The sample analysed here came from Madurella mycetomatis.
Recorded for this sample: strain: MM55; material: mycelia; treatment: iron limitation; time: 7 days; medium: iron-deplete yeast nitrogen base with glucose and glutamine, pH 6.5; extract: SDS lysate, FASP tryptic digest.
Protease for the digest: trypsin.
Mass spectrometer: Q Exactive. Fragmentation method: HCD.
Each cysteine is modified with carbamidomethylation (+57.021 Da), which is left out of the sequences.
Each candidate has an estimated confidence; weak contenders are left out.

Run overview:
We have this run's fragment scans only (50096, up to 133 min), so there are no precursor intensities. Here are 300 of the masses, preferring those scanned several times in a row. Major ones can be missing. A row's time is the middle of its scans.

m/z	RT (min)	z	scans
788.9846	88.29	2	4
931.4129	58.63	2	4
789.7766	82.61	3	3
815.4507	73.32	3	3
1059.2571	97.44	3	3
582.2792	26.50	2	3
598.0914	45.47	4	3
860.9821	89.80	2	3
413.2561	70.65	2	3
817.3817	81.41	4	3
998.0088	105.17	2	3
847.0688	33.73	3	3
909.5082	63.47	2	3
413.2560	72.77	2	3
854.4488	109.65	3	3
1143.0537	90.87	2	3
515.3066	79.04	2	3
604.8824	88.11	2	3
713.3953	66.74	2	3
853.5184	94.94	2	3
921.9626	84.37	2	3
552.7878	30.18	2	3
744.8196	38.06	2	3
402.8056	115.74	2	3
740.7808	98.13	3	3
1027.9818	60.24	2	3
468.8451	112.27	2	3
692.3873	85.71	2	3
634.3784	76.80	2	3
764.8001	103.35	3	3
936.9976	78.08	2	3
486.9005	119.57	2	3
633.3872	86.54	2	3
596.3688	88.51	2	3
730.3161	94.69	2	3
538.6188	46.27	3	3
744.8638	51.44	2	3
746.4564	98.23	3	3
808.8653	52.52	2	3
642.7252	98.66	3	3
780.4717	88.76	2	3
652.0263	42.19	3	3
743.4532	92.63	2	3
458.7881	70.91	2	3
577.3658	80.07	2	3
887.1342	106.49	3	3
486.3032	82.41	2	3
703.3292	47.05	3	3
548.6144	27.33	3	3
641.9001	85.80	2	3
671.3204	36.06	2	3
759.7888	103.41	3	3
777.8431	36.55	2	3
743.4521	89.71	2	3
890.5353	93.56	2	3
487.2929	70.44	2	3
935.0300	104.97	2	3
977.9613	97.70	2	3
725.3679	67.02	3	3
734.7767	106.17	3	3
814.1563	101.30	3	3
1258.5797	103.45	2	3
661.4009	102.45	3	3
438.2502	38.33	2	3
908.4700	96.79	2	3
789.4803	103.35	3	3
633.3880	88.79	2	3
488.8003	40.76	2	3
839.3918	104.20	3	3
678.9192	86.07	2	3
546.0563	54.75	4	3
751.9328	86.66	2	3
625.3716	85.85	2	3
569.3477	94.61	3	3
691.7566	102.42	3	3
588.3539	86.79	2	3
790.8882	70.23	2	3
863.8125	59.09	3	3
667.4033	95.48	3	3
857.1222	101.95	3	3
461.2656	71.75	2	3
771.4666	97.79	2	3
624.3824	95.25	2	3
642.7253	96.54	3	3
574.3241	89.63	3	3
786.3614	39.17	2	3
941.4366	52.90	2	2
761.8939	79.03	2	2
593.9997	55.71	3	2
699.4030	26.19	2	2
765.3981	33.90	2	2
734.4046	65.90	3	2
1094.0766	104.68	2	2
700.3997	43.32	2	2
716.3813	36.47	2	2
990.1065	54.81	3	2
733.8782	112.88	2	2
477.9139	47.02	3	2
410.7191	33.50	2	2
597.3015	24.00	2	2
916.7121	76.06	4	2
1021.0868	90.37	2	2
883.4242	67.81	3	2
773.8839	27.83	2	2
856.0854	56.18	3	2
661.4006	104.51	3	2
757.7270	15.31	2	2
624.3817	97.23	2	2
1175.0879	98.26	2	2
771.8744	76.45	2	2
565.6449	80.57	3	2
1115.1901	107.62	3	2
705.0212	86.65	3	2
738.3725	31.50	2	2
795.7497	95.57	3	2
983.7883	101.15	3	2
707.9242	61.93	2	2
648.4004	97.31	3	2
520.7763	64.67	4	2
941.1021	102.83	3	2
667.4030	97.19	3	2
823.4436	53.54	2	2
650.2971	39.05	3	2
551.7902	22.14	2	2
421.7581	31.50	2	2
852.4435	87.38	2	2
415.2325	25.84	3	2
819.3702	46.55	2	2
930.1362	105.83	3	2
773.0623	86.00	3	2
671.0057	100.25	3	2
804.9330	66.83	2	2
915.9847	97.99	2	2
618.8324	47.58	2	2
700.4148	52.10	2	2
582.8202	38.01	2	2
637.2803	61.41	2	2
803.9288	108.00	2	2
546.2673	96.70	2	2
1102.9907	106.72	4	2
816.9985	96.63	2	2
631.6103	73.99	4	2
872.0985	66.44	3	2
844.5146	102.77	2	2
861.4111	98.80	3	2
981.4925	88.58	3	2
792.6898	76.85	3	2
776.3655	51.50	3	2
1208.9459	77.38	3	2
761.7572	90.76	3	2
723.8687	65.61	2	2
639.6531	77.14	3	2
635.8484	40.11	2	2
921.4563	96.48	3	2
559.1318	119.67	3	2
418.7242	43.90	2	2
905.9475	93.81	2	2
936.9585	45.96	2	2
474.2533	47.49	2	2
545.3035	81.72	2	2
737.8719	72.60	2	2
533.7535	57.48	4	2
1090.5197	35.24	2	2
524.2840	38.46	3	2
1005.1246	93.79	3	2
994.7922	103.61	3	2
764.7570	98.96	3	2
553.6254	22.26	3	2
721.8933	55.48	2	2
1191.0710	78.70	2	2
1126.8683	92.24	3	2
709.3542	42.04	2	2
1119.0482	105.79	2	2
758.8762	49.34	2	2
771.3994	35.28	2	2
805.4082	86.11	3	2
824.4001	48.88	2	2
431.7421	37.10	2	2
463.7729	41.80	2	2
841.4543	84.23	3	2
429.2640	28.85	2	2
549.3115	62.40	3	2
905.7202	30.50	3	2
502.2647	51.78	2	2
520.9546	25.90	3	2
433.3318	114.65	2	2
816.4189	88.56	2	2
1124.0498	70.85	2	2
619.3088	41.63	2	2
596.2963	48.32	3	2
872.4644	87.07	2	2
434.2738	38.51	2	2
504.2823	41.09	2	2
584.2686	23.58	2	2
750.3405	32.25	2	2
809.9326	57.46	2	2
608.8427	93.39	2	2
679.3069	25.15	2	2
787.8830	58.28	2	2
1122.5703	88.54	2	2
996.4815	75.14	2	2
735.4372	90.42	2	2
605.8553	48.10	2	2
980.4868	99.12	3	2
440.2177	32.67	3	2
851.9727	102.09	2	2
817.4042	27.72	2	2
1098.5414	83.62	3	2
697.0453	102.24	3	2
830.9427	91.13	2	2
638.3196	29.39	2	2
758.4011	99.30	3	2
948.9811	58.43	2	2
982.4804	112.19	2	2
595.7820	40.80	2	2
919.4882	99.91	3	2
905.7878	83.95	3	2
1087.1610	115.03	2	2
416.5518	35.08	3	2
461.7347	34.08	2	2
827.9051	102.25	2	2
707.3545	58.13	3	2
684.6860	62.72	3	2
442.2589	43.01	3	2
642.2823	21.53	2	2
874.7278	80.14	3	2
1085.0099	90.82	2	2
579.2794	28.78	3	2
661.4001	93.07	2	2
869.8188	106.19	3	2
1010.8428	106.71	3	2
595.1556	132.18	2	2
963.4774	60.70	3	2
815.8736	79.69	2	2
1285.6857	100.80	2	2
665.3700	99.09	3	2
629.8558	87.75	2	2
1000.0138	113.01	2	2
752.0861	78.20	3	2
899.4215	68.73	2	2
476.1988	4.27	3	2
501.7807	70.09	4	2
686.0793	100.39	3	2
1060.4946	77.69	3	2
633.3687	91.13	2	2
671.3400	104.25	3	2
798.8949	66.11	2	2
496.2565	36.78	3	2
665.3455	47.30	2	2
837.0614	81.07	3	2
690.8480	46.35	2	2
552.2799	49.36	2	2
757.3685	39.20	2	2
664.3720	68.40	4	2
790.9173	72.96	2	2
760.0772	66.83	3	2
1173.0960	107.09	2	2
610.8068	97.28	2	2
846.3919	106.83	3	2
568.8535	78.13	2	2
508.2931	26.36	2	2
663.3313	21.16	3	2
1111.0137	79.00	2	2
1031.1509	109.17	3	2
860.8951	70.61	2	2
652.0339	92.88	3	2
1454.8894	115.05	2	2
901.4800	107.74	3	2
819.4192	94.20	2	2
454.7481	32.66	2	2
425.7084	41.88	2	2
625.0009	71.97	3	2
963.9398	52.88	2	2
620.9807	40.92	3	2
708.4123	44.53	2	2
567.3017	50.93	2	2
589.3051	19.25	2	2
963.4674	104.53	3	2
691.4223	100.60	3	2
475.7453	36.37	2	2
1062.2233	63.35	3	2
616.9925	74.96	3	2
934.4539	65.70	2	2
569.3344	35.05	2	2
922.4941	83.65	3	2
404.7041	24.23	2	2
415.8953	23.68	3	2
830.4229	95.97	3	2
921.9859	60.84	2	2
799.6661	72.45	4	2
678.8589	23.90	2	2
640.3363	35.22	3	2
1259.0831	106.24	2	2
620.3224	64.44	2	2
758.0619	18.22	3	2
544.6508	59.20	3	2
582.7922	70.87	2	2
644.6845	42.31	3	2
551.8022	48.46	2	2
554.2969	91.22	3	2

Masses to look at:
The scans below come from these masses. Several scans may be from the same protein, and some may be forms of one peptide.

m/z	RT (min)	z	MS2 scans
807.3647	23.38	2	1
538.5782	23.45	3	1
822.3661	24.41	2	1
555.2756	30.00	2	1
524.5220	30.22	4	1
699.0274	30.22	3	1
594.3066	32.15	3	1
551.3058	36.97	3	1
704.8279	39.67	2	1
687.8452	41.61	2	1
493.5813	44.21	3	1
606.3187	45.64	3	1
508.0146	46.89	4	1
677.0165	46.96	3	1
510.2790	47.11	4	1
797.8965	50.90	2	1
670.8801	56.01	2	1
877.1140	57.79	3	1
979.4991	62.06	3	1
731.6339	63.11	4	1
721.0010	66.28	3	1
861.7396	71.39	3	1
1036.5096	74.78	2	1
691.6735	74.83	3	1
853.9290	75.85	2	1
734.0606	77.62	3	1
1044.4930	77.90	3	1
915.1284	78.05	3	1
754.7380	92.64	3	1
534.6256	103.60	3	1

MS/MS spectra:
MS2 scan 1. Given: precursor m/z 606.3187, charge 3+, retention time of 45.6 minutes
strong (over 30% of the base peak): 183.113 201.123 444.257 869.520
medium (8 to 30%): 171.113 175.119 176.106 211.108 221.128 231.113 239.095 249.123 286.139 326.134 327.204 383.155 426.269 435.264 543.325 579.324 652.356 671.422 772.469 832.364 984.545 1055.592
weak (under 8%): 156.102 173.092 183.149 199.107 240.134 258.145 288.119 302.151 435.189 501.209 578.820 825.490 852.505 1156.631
Rank 1: EVDGIFTADPTKVPTAR
Match probability: 99%
From: Aspartokinase (MMYC01_204757, A0A175W5L7)
What each peak is: y1 = 175.12 | y4 = 444.26 | y5 = 543.33 | y6 = 671.42 | y7 = 772.47 | y8 = 869.52 | y8^2 = 435.26 | y9 = 984.55 | y10 = 1055.59 | y11 = 1156.63 | y11^2 = 578.82 | y12^2 = 652.36 | b2-18 = 211.11 | b3-18 = 326.13 | b4-18 = 383.16 | a2 = 201.12 | int(GI) = 171.11 | int(TA) = 173.09 | int(PT) = 199.11 | int(FT-28) = 221.13 | int(FT-18) = 231.11 | int(FT) = 249.12 | int(DGI) = 286.14 | int(TAD) = 288.12 | int(PTK) = 327.20 | int(PTKV) = 426.27 | int(FTAD) = 435.19 | y11^2 isotope = 579.32

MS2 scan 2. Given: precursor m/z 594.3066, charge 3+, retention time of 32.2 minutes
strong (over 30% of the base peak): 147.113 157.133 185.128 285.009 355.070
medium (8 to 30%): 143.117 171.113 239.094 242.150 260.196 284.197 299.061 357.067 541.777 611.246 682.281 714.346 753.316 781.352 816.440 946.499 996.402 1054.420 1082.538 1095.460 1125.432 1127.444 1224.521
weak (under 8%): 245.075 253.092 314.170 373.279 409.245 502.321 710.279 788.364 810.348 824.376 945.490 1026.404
Rank 1: AIVAAASDHEAQDELLK
Match probability: 99%
From: Aspartokinase (MMYC01_204757, A0A175W5L7)
What each peak is: y1 = 147.11 | y2 = 260.20 | y3 = 373.28 | y4 = 502.32 | y7 = 816.44 | y8 = 945.49 | y9 = 1082.54 | y9^2 = 541.78 | b2 = 185.13 | b3 = 284.20 | a2 = 157.13 | int(VA-28) = 143.12 | int(VA) = 171.11 | int(VAA) = 242.15 | int(DE) = 245.08 | int(DH) = 253.09 | y8 isotope = 946.50

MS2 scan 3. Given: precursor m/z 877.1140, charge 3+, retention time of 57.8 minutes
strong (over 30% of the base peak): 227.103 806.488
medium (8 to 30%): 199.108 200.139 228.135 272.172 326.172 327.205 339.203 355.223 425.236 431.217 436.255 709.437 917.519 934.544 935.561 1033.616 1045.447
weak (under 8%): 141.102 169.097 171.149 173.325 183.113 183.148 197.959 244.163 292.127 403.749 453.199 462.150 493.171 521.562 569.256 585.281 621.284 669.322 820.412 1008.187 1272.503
Rank 1: VQDGGYQEPAPEPEVVQPPLQVPR
Match probability: 90%
From: SWI/SNF and RSC complexes subunit ssr4 (MMYC01_202867, A0A175W9H5)
What each peak is: y2 = 272.17 | y6 = 709.44 | y6^2 = 355.22 | y7 = 806.49 | y7^2 = 403.75 | y8 = 934.54 | y9 = 1033.62 | b2 = 228.14 | y8-17 = 917.52 | a2 = 200.14 | int(PA-28) = 141.10 | int(PA) = 169.10 | int(EP-28) = 199.11 | int(EP) = 227.10 | int(YQ) = 292.13 | int(PEV) = 326.17 | int(VVQ) = 327.21 | int(PLQ) = 339.20 | int(PEVV) = 425.24 | int(QPPL) = 436.26 | int(PEPE) = 453.20

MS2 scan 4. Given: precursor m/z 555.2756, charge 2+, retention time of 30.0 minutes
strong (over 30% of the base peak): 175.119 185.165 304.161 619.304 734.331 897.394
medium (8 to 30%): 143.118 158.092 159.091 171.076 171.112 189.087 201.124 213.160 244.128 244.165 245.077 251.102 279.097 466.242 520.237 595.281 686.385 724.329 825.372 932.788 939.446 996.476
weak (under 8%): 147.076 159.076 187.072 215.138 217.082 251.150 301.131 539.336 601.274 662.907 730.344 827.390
Rank 1: IVYWEM[Oxidation]PR
Match probability: 75%
From: Cutinase transcription factor 1 alpha (MMYC01_200093, A0A150ASL7), if the peptide is right
What each peak is: y1 = 175.12 | y5 = 734.33 | y6 = 897.39 | b2 = 213.16 | y1-17 = 158.09 | a2 = 185.17 | immonium W = 159.09
Likely interfering peptide: GLLTEEQYR (2+, m/z 554.79): b2 = 171.11 | y3 = 466.24 | y4 = 595.28 | y5 = 724.33 | y6 = 825.37

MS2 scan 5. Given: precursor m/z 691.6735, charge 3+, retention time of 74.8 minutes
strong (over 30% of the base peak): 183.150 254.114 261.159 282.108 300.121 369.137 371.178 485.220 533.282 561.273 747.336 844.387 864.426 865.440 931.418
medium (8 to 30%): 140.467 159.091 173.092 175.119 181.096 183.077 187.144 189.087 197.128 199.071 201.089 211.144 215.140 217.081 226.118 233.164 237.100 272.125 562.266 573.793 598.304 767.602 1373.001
Rank 1: DTTLPICNLLSPADNQSGR as its M+1 isotope
Match probability: 85%
From: Chitin synthase export chaperone (MMYC01_207111, A0A175VS90)
What each peak is: y1 = 175.12 | y5 = 561.27 | y7 = 747.34 | y8 = 844.39 | y9 = 931.42 | b2 = 217.08 | b2-18 = 199.07 | b3-18 = 300.12 | a2 = 189.09 | int(PICNL) = 598.30

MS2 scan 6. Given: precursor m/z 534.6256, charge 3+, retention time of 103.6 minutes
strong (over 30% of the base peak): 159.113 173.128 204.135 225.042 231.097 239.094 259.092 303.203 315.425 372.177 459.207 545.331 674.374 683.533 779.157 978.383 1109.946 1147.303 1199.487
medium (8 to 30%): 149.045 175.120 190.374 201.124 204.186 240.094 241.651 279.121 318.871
Rank 1: SLEEIVASVEEIVGK
Match probability: 90%
From: SWI/SNF and RSC complexes subunit ssr4 (MMYC01_202867, A0A175W9H5)
What each peak is: y2 = 204.14 | y3 = 303.20 | y5 = 545.33 | y6 = 674.37 | b2 = 201.12 | b4 = 459.21 | a2 = 173.13 | int(LEE) = 372.18

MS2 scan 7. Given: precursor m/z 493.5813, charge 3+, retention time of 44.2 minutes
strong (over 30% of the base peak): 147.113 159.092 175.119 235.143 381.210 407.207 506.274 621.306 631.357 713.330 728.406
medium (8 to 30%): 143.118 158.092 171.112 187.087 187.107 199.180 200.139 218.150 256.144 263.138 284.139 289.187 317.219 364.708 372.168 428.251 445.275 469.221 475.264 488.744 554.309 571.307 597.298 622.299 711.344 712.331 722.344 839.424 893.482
Rank 1: KAEELWTDVMTR
Match probability: 99%
From: Uncharacterized protein (MMYC01_203302, A0A175WA48)
What each peak is: y1 = 175.12 | y3 = 407.21 | y4 = 506.27 | y5 = 621.31 | y6 = 722.34 | b2 = 200.14 | b5 = 571.31 | y1-17 = 158.09 | immonium W = 159.09

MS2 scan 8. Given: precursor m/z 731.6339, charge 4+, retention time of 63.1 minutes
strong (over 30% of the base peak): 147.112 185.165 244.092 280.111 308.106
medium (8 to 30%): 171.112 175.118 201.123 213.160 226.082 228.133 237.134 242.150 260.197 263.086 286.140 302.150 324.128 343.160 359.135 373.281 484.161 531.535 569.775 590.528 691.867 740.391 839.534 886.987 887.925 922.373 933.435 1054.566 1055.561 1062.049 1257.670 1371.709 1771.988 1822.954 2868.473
Rank 1: IVQDICADHVGAAESFVRDPQLGALLK as its M+1 isotope
Match probability: 90%
From: Aspartokinase (MMYC01_204757, A0A175W5L7)
What each peak is: y1 = 147.11 | y2 = 260.20 | y3 = 373.28 | y8 = 839.53 | b2 = 213.16 | a2 = 185.17 | int(VGA) = 228.13 | int(LGA) = 242.15 | int(ADH) = 324.13 | int(VQD) = 343.16 | int(CADH) = 484.16

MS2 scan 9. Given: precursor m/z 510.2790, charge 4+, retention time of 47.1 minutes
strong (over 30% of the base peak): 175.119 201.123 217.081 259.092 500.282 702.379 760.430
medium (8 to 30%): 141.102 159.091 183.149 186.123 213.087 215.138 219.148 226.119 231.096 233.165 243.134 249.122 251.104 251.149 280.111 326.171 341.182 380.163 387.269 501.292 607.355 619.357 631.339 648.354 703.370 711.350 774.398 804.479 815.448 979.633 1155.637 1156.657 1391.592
Rank 1: FGGTSVGKFPDKIAEDIVR as its M+2 isotope
Match probability: 90%
From: Aspartokinase (MMYC01_204757, A0A175W5L7)
What each peak is: y1 = 175.12 | y3 = 387.27 | y5 = 631.34 | y6 = 702.38 | y7 = 815.45 | y10 = 1155.64 | b14^2 = 703.37

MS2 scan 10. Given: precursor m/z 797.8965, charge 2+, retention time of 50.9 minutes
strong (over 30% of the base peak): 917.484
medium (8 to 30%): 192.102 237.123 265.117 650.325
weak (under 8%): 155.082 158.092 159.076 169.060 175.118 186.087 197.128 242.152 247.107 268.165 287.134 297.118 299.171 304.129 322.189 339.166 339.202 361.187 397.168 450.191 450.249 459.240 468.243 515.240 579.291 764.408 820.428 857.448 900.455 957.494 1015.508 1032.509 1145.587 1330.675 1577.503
Rank 1: YTGQLDPGLAEQFR
Match probability: 99%
From: SWI/SNF and RSC complexes subunit ssr4 (MMYC01_202867, A0A175W9H5)
What each peak is: y1 = 175.12 | y2 = 322.19 | y3 = 450.25 | y4 = 579.29 | y5 = 650.33 | y7 = 820.43 | y8 = 917.48 | y8^2 = 459.24 | y9 = 1032.51 | y10 = 1145.59 | y12 = 1330.68 | b2 = 265.12 | b4 = 450.19 | y1-17 = 158.09 | y8-17 = 900.46 | b2-18 = 247.11 | b3-18 = 304.13 | a2 = 237.12 | int(PG) = 155.08 | int(TG) = 159.08 | int(GQ) = 186.09 | int(QL) = 242.15 | int(PGL) = 268.17 | int(TGQ) = 287.13 | int(GQL) = 299.17 | int(PGLA) = 339.20 | int(PGLAE) = 468.24

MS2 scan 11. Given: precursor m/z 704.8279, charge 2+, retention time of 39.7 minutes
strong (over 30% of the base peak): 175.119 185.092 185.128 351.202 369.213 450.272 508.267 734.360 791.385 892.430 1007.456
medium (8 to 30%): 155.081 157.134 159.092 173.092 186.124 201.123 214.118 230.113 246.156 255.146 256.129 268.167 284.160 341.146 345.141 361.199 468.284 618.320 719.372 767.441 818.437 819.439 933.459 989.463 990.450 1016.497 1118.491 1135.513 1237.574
Rank 1: ATTQDTGPEFWR
Match probability: 99%
From: SWI/SNF and RSC complexes subunit ssr4 (MMYC01_202867, A0A175W9H5)
What each peak is: y1 = 175.12 | y2 = 361.20 | y3 = 508.27 | y5 = 734.36 | y6 = 791.39 | y7 = 892.43 | y8 = 1007.46 | y9 = 1135.51 | b2 = 173.09 | y9-17 = 1118.49 | b2-18 = 155.08 | b3-18 = 256.13 | int(TQ) = 230.11 | int(TQD) = 345.14 | immonium W = 159.09

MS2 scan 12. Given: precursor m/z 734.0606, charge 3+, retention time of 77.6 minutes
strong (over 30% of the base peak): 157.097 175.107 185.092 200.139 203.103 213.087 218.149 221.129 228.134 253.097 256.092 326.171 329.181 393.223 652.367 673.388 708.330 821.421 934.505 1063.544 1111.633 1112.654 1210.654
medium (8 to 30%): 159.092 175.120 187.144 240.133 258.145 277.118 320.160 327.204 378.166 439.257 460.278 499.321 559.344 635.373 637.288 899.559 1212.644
Rank 1: TTDGTN[Deamidated]GTIKVPDIINVLEAK
Match probability: 90%
From: 2-isopropylmalate synthase (MMYC01_210657, A0A175VP16)
What each peak is: y2 = 218.15 | y4 = 460.28 | y5 = 559.34 | y6 = 673.39 | y8 = 899.56 | y10 = 1111.63 | b2 = 203.10 | b16^2 = 821.42 | y2-18 = 200.14 | y3-18 = 329.18 | b2-18 = 185.09 | a2 = 175.11 | int(PDI) = 326.17 | int(INV) = 327.20 | int(PDII) = 439.26 | int(PDIINV) = 652.37

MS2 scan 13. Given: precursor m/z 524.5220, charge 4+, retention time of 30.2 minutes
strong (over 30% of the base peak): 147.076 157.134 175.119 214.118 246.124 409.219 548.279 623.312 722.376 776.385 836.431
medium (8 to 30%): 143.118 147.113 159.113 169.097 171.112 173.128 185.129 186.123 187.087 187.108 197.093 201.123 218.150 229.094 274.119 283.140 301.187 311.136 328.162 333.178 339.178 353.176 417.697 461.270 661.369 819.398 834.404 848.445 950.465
Rank 1: AIVAAASDHEAQDELLKDAK
Match probability: 90%
From: Aspartokinase (MMYC01_204757, A0A175W5L7)
What each peak is: y1 = 147.11 | y2 = 218.15 | y3 = 333.18 | y4 = 461.27 | b2 = 185.13 | b9 = 836.43 | y2-17 = 201.12 | a2 = 157.13 | int(AAA) = 214.12

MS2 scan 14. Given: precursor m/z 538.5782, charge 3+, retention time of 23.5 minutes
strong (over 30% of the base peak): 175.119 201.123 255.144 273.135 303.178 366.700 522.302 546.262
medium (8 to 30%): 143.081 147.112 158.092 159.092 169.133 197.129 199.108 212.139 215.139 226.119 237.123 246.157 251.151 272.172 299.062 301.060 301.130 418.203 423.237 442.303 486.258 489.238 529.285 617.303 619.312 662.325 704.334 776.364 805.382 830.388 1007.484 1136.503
Rank 1: AATYIECTSAGADQR
Match probability: 99%
From: 2-isopropylmalate synthase (MMYC01_210657, A0A175VP16)
What each peak is: y1 = 175.12 | y2 = 303.18 | y3 = 418.20 | y4 = 489.24 | y5 = 546.26 | y6 = 617.30 | y7 = 704.33 | y8 = 805.38 | b2 = 143.08 | y1-17 = 158.09 | b3-18 = 226.12

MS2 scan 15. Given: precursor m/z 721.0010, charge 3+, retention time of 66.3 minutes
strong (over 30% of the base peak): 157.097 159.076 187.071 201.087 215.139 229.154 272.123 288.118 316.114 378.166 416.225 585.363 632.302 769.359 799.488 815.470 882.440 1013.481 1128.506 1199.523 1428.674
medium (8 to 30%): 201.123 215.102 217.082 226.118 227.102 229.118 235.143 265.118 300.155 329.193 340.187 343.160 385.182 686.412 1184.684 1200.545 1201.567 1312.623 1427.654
Rank 1: GVDAEYVDLADMLHSESPGR
Match probability: 99%
From: Aspartokinase (MMYC01_204757, A0A175W5L7)
What each peak is: y3 = 329.19 | y4 = 416.23 | y6 = 632.30 | y7 = 769.36 | y7^2 = 385.18 | y8 = 882.44 | y9 = 1013.48 | y10 = 1128.51 | y12 = 1312.62 | y13 = 1427.65 | b2 = 157.10 | b3 = 272.12 | b4 = 343.16 | int(DA-28) = 159.08 | int(DA) = 187.07 | int(AE) = 201.09 | int(DL-28) = 201.12 | int(VD) = 215.10 | int(SE) = 217.08 | int(DL) = 229.12 | int(DLA) = 300.16 | int(DAE) = 316.11 | int(YVD) = 378.17

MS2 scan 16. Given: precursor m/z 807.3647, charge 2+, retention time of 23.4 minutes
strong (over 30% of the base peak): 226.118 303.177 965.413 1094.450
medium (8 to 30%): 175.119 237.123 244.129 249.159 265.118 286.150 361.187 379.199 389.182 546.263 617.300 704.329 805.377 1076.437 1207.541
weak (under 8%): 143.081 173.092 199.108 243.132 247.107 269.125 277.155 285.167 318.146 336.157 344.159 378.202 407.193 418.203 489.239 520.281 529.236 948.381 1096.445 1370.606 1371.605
Same neutral mass as scan 14, at another charge and at about the same time. Shared peaks include scan 14's y1, y2, y3, y4, y5, y6, y7 and y8.
Rank 1: AATYIECTSAGADQR
Match probability: 99%
From: 2-isopropylmalate synthase (MMYC01_210657, A0A175VP16)
What each peak is: y1 = 175.12 | y2 = 303.18 | y3 = 418.20 | y4 = 489.24 | y5 = 546.26 | y6 = 617.30 | y7 = 704.33 | y8 = 805.38 | y9 = 965.41 | y10 = 1094.45 | y11 = 1207.54 | y12 = 1370.61 | b2 = 143.08 | b3 = 244.13 | b4 = 407.19 | b5 = 520.28 | y2-18 = 285.17 | y2-17 = 286.15 | y5-17 = 529.24 | y7-17^2 = 344.16 | y9-17 = 948.38 | y10-18 = 1076.44 | b3-18 = 226.12 | b4-18 = 389.18 | a4 = 379.20 | int(AT) = 173.09 | int(TY-28) = 237.12 | int(IE) = 243.13 | int(TY-18) = 247.11 | int(YI-28) = 249.16 | int(TY) = 265.12 | int(YI) = 277.16 | int(ATY-18) = 318.15 | int(ATY) = 336.16 | int(TYI) = 378.20 | y12 isotope = 1371.61

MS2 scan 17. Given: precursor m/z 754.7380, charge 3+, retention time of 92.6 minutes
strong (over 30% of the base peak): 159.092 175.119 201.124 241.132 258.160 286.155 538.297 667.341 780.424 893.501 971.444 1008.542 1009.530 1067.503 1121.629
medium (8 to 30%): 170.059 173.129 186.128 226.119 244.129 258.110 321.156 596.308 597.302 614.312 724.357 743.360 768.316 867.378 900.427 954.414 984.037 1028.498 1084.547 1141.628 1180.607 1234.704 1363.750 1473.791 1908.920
Rank 1: WVLEDKQELIDIIETVYR
Match probability: 99%
From: Spliceosomal protein DIB1 (MMYC01_204716, A0A175W7A9)
What each peak is: y1 = 175.12 | y4 = 538.30 | y5 = 667.34 | y6 = 780.42 | y7 = 893.50 | y8 = 1008.54 | y9 = 1121.63 | y10 = 1234.70 | y11 = 1363.75 | b2 = 286.16 | b8 = 1028.50 | y2-17 = 321.16 | y12-18 = 1473.79 | a2 = 258.16 | int(TV-28) = 173.13 | int(TV) = 201.12 | int(DK) = 244.13 | int(QE) = 258.11 | immonium W = 159.09

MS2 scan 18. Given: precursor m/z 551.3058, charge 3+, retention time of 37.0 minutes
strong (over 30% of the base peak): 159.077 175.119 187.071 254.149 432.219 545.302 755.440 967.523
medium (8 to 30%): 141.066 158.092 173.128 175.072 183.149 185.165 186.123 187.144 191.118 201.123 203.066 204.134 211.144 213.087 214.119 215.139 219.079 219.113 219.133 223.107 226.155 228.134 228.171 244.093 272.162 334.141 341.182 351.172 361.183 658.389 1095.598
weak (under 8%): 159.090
Rank 1: GEGTIVKPDPLLAADR
Match probability: 99%
From: Aspartokinase (MMYC01_204757, A0A175W5L7)
What each peak is: y1 = 175.12 | y3 = 361.18 | y4 = 432.22 | y5 = 545.30 | y6 = 658.39 | y7 = 755.44 | y9 = 967.52 | b2 = 187.07 | b3 = 244.09 | y1-17 = 158.09 | a2 = 159.08 | int(PL-28) = 183.15 | int(TI-28) = 187.14 | int(PL) = 211.14 | int(PD) = 213.09 | int(TI) = 215.14 | int(KP) = 226.16 | int(VK) = 228.17 | int(GTI-18) = 254.15 | int(GTI) = 272.16 | int(KPD) = 341.18

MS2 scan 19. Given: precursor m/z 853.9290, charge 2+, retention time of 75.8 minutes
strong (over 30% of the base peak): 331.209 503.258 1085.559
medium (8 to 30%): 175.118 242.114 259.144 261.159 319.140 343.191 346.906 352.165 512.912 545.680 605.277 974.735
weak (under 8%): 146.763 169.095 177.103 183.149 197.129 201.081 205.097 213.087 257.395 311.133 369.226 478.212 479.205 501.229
Rank 1: GFFGNVPGSLLDGDVGR
Match probability: 90%
From: Aspartokinase (MMYC01_204757, A0A175W5L7)
What each peak is: y1 = 175.12 | y3 = 331.21 | y5 = 503.26 | y11 = 1085.56 | b2 = 205.10 | b3 = 352.17 | b6-17 = 605.28 | a2 = 177.10 | int(VP) = 197.13 | int(PGS) = 242.11 | int(FGN) = 319.14

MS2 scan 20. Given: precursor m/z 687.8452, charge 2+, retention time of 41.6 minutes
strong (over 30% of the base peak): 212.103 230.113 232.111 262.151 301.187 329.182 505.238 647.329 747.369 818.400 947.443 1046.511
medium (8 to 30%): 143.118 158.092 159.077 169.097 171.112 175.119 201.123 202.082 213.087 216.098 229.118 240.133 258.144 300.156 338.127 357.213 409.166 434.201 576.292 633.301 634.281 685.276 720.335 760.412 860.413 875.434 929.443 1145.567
Rank 1: ASAVVEALEAGDRS
Match probability: 99%
From: Uncharacterized protein (MMYC01_203302, A0A175WA48)
What each peak is: y2 = 262.15 | y4 = 434.20 | y5 = 505.24 | y6 = 634.28 | y7 = 747.37 | y8 = 818.40 | y9 = 947.44 | y10 = 1046.51 | y11 = 1145.57 | b2 = 159.08 | b3 = 230.11 | b4 = 329.18 | y9-18 = 929.44 | b3-18 = 212.10 | a4 = 301.19 | int(AV-28) = 143.12 | int(AV) = 171.11 | int(VE-28) = 201.12 | int(VE) = 229.12 | int(SAV-18) = 240.13 | int(SAV) = 258.14 | int(VEA) = 300.16 | int(SAVV) = 357.21

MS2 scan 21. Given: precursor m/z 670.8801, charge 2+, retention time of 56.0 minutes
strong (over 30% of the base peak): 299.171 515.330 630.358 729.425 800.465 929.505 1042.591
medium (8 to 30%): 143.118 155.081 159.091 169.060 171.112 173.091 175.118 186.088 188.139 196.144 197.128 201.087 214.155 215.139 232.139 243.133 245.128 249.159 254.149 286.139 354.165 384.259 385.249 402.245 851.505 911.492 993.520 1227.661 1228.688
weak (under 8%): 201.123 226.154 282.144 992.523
Rank 1: IGQIEAVDLGLGR
Match probability: 99%
From: SWI/SNF and RSC complexes subunit ssr4 (MMYC01_202867, A0A175W9H5)
What each peak is: y1 = 175.12 | y2 = 232.14 | y4 = 402.25 | y5 = 515.33 | y6 = 630.36 | y7 = 729.43 | y8 = 800.47 | y9 = 929.51 | y10 = 1042.59 | y12 = 1227.66 | b2 = 171.11 | b3 = 299.17 | y9-18 = 911.49 | b3-17 = 282.14 | a2 = 143.12 | int(EA-28) = 173.09 | int(GQ) = 186.09 | int(EA) = 201.09 | int(IE-28) = 215.14 | int(IE) = 243.13 | int(AVD) = 286.14

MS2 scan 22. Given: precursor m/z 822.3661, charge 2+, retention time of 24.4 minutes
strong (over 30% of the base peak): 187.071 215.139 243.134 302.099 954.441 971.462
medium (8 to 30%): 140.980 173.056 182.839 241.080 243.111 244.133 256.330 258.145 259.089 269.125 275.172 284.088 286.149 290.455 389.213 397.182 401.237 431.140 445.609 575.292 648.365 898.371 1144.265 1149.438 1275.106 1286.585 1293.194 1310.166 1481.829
Rank 1: LEDGEEPGNQWNQK
Match probability: 90%
From: SWI/SNF and RSC complexes subunit ssr4 (MMYC01_202867, A0A175W9H5)
What each peak is: y2 = 275.17 | y3 = 389.21 | y4 = 575.29 | y8 = 971.46 | y11 = 1286.59 | b2 = 243.13 | y2-17 = 258.15 | y8-17 = 954.44 | a2 = 215.14 | int(PGN) = 269.13 | int(EDG-18) = 284.09 | int(EDG) = 302.10 | int(PGNQ) = 397.18 | int(EDGE) = 431.14

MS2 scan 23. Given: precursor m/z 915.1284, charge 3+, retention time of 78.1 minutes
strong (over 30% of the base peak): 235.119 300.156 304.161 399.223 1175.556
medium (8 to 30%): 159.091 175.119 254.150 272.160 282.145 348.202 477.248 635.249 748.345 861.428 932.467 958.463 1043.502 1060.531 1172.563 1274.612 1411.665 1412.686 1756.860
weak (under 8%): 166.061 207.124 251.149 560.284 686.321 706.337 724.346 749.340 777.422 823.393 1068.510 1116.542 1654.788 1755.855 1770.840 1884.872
Rank 1: [Acetyl]-GSIVLPHLETGWHVDQAILSEDER
Match probability: 99%
From: Spliceosomal protein DIB1 (MMYC01_204716, A0A175W7A9)
What each peak is: y1 = 175.12 | y2 = 304.16 | y6 = 748.35 | y7 = 861.43 | y8 = 932.47 | y9 = 1060.53 | y10 = 1175.56 | y11 = 1274.61 | y12 = 1411.67 | y12^2 = 706.34 | y14 = 1654.79 | y15 = 1755.86 | y16 = 1884.87 | y19^2 = 1116.54 | b3 = 300.16 | b4 = 399.22 | y9-17 = 1043.50 | b3-18 = 282.15 | a3 = 272.16 | int(PH-28) = 207.12 | int(PH) = 235.12 | int(HL) = 251.15 | int(LPH) = 348.20 | int(PHLE) = 477.25 | immonium W = 159.09 | y15 isotope = 1756.86

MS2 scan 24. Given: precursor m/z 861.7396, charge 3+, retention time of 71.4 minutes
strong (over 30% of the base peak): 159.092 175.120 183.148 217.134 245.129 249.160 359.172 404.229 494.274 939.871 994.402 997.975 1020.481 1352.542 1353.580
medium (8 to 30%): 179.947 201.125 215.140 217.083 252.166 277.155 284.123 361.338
Rank 1: none found

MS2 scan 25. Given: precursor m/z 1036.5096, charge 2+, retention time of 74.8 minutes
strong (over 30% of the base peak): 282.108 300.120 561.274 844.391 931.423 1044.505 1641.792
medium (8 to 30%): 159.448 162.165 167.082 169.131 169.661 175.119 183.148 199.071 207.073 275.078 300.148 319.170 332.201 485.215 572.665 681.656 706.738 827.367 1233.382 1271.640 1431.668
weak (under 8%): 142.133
Rank 1: DTTLPICNLLSPADNQSGR
Match probability: 99%
From: Chitin synthase export chaperone (MMYC01_207111, A0A175VS90)
What each peak is: y1 = 175.12 | y3 = 319.17 | y5 = 561.27 | y8 = 844.39 | y9 = 931.42 | y10 = 1044.51 | y12 = 1271.64 | y13 = 1431.67 | y15 = 1641.79 | y8-17 = 827.37 | b2-18 = 199.07 | b3-18 = 300.12 | int(PICN) = 485.22

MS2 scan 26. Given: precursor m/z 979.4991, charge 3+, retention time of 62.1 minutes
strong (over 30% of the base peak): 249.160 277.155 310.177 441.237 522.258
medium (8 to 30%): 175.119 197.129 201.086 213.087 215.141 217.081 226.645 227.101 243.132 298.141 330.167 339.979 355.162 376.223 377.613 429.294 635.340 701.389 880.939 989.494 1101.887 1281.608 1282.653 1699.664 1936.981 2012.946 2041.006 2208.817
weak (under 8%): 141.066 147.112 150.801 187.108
Rank 1: YIVSELENVEAGRPVQYPEQLPDYK
Match probability: 90%
From: Uncharacterized protein (MMYC01_203302, A0A175WA48)
What each peak is: y1 = 147.11 | y2 = 310.18 | y4 = 522.26 | y5 = 635.34 | y8 = 989.49 | b2 = 277.16 | b3 = 376.22 | a2 = 249.16 | int(VS) = 187.11 | int(PV) = 197.13 | int(EA) = 201.09 | int(PD) = 213.09 | int(EL-28) = 215.14 | int(SE) = 217.08 | int(PE) = 227.10 | int(EL) = 243.13 | int(SEL) = 330.17 | int(PEQ) = 355.16

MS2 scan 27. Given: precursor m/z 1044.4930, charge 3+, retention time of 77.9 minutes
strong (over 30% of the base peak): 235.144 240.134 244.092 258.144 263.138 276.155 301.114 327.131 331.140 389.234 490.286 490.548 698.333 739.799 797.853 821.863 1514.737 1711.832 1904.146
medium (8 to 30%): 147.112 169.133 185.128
Rank 1: no peptide assigned

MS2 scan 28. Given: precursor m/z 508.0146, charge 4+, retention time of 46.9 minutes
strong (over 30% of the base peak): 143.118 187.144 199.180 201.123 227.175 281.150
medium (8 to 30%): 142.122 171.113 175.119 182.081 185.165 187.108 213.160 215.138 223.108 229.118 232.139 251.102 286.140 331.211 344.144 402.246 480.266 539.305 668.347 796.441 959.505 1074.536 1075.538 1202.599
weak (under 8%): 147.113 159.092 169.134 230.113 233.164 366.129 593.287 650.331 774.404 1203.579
Rank 1: TIGIDLDVQDYKEHAVGR
Match probability: 99%
From: 2-isopropylmalate synthase (MMYC01_210657, A0A175VP16)
What each peak is: y1 = 175.12 | y2 = 232.14 | y3 = 331.21 | y4 = 402.25 | y5 = 539.31 | y6 = 668.35 | y7 = 796.44 | y8 = 959.51 | y9 = 1074.54 | y10 = 1202.60 | b2 = 215.14 | y6-18 = 650.33 | y10-17^2 = 593.29 | a2 = 187.14 | int(GID) = 286.14 | int(DLD) = 344.14 | y9 isotope = 1075.54

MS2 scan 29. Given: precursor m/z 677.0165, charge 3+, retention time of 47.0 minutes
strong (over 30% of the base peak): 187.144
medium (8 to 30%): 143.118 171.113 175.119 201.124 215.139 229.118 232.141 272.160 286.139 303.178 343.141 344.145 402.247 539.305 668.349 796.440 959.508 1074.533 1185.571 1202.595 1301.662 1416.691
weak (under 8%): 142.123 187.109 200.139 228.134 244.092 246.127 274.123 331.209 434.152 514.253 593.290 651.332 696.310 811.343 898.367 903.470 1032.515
The same neutral mass as scan 28, at another charge and at about the same time. The peaks in common include that scan's y3, y4, y5, y6, y7, y8, y9 and y10.
Rank 1: TIGIDLDVQDYKEHAVGR
Match probability: 99%
From: 2-isopropylmalate synthase (MMYC01_210657, A0A175VP16)
What each peak is: y1 = 175.12 | y2 = 232.14 | y3 = 331.21 | y4 = 402.25 | y5 = 539.31 | y6 = 668.35 | y7 = 796.44 | y8 = 959.51 | y9 = 1074.53 | y10 = 1202.60 | y11 = 1301.66 | y11^2 = 651.33 | y12 = 1416.69 | b2 = 215.14 | b3 = 272.16 | y10-17 = 1185.57 | y10-17^2 = 593.29 | a2 = 187.14 | int(IG-28) = 143.12 | int(IG) = 171.11 | int(VQ-28) = 200.14 | int(ID-28) = 201.12 | int(VQ) = 228.13 | int(ID) = 229.12 | int(QD) = 244.09 | int(GID) = 286.14 | int(DLD) = 344.15

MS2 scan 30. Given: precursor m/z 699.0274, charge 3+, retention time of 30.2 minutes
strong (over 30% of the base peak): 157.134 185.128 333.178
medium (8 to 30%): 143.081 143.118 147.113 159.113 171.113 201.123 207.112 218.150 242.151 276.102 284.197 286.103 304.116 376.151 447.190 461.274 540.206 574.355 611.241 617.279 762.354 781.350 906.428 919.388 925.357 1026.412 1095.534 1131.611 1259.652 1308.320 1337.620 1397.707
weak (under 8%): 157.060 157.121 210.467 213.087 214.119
The same neutral mass as scan 13, at another charge and at about the same time. The peaks in common include scan 13's b2, y1, y2, y3 and y4.
Rank 1: AIVAAASDHEAQDELLKDAK
Match probability: 90%
From: Aspartokinase (MMYC01_204757, A0A175W5L7)
What each peak is: y1 = 147.11 | y2 = 218.15 | y3 = 333.18 | y4 = 461.27 | y5 = 574.36 | y11 = 1259.65 | b2 = 185.13 | b3 = 284.20 | y2-17 = 201.12 | a2 = 157.13 | int(AA) = 143.08 | int(VA-28) = 143.12 | int(VA) = 171.11 | int(AAA) = 214.12 | int(VAA) = 242.15

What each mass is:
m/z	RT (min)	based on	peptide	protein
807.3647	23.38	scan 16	AATYIECTSAGADQR	2-isopropylmalate synthase (A0A175VP16)
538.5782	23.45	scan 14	AATYIECTSAGADQR	2-isopropylmalate synthase (A0A175VP16)
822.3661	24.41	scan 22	LEDGEEPGNQWNQK	SWI/SNF and RSC complexes subunit ssr4 (A0A175W9H5)
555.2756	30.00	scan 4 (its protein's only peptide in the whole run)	IVYWEM[Oxidation]PR (uncertain)	Cutinase transcription factor 1 alpha (A0A150ASL7), if the peptide is right (rests on one peptide)
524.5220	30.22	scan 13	AIVAAASDHEAQDELLKDAK	Aspartokinase (A0A175W5L7)
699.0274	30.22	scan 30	AIVAAASDHEAQDELLKDAK	Aspartokinase (A0A175W5L7)
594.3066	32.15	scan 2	AIVAAASDHEAQDELLK	Aspartokinase (A0A175W5L7)
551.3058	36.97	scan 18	GEGTIVKPDPLLAADR	Aspartokinase (A0A175W5L7)
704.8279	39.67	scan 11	ATTQDTGPEFWR	SWI/SNF and RSC complexes subunit ssr4 (A0A175W9H5)
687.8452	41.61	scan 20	ASAVVEALEAGDRS	Uncharacterized protein (A0A175WA48)
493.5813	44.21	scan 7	KAEELWTDVMTR	Uncharacterized protein (A0A175WA48)
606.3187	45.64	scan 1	EVDGIFTADPTKVPTAR	Aspartokinase (A0A175W5L7)
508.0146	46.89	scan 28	TIGIDLDVQDYKEHAVGR	2-isopropylmalate synthase (A0A175VP16)
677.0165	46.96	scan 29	TIGIDLDVQDYKEHAVGR	2-isopropylmalate synthase (A0A175VP16)
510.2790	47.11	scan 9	FGGTSVGKFPDKIAEDIVR as its M+2 isotope	Aspartokinase (A0A175W5L7)
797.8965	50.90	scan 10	YTGQLDPGLAEQFR	SWI/SNF and RSC complexes subunit ssr4 (A0A175W9H5)
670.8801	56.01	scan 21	IGQIEAVDLGLGR	SWI/SNF and RSC complexes subunit ssr4 (A0A175W9H5)
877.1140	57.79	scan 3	VQDGGYQEPAPEPEVVQPPLQVPR	SWI/SNF and RSC complexes subunit ssr4 (A0A175W9H5)
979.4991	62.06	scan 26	YIVSELENVEAGRPVQYPEQLPDYK	Uncharacterized protein (A0A175WA48)
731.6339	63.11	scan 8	IVQDICADHVGAAESFVRDPQLGALLK as its M+1 isotope	Aspartokinase (A0A175W5L7)
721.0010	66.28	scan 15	GVDAEYVDLADMLHSESPGR	Aspartokinase (A0A175W5L7)
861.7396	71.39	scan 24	no label	-
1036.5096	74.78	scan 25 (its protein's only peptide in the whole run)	DTTLPICNLLSPADNQSGR	Chitin synthase export chaperone (A0A175VS90) (rests on one peptide)
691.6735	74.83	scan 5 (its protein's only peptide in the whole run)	DTTLPICNLLSPADNQSGR as its M+1 isotope	Chitin synthase export chaperone (A0A175VS90) (rests on one peptide)
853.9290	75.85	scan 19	GFFGNVPGSLLDGDVGR	Aspartokinase (A0A175W5L7)
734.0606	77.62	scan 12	TTDGTN[Deamidated]GTIKVPDIINVLEAK	2-isopropylmalate synthase (A0A175VP16)
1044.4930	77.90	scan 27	no label	-
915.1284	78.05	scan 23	[Acetyl]-GSIVLPHLETGWHVDQAILSEDER	Spliceosomal protein DIB1 (A0A175W7A9)
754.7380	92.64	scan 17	WVLEDKQELIDIIETVYR	Spliceosomal protein DIB1 (A0A175W7A9)
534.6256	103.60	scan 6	SLEEIVASVEEIVGK	SWI/SNF and RSC complexes subunit ssr4 (A0A175W9H5)

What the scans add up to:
- Scans 1, 2, 8, 9, 13, 15, 18, 19 and 30: 8 peptides of Aspartokinase (MMYC01_204757, A0A175W5L7). These scans cover residues 19-37, 74-93, 95-121, 173-192, 221-237, 261-277 and 316-331 of its 503 residues.
- Scans 3, 6, 10, 11, 21 and 22: 6 peptides of SWI/SNF and RSC complexes subunit ssr4 (MMYC01_202867, A0A175W9H5). These scans cover residues 309-321, 349-362, 405-416, 421-434, 438-452 and 463-486 of its 736 residues.
- Scans 7, 20 and 26: 3 peptides of Uncharacterized protein (MMYC01_203302, A0A175WA48). These scans cover residues 57-81, 93-104 and 136-149 of its 149 residues.
- Scans 12, 14, 16, 28 and 29: 3 peptides of 2-isopropylmalate synthase (MMYC01_210657, A0A175VP16). These scans cover residues 516-533, 539-553 and 592-612 of its 616 residues.
- Scans 17 and 23: 2 peptides of Spliceosomal protein DIB1 (MMYC01_204716, A0A175W7A9). These scans cover residues 2-25 and 105-122 of its 143 residues.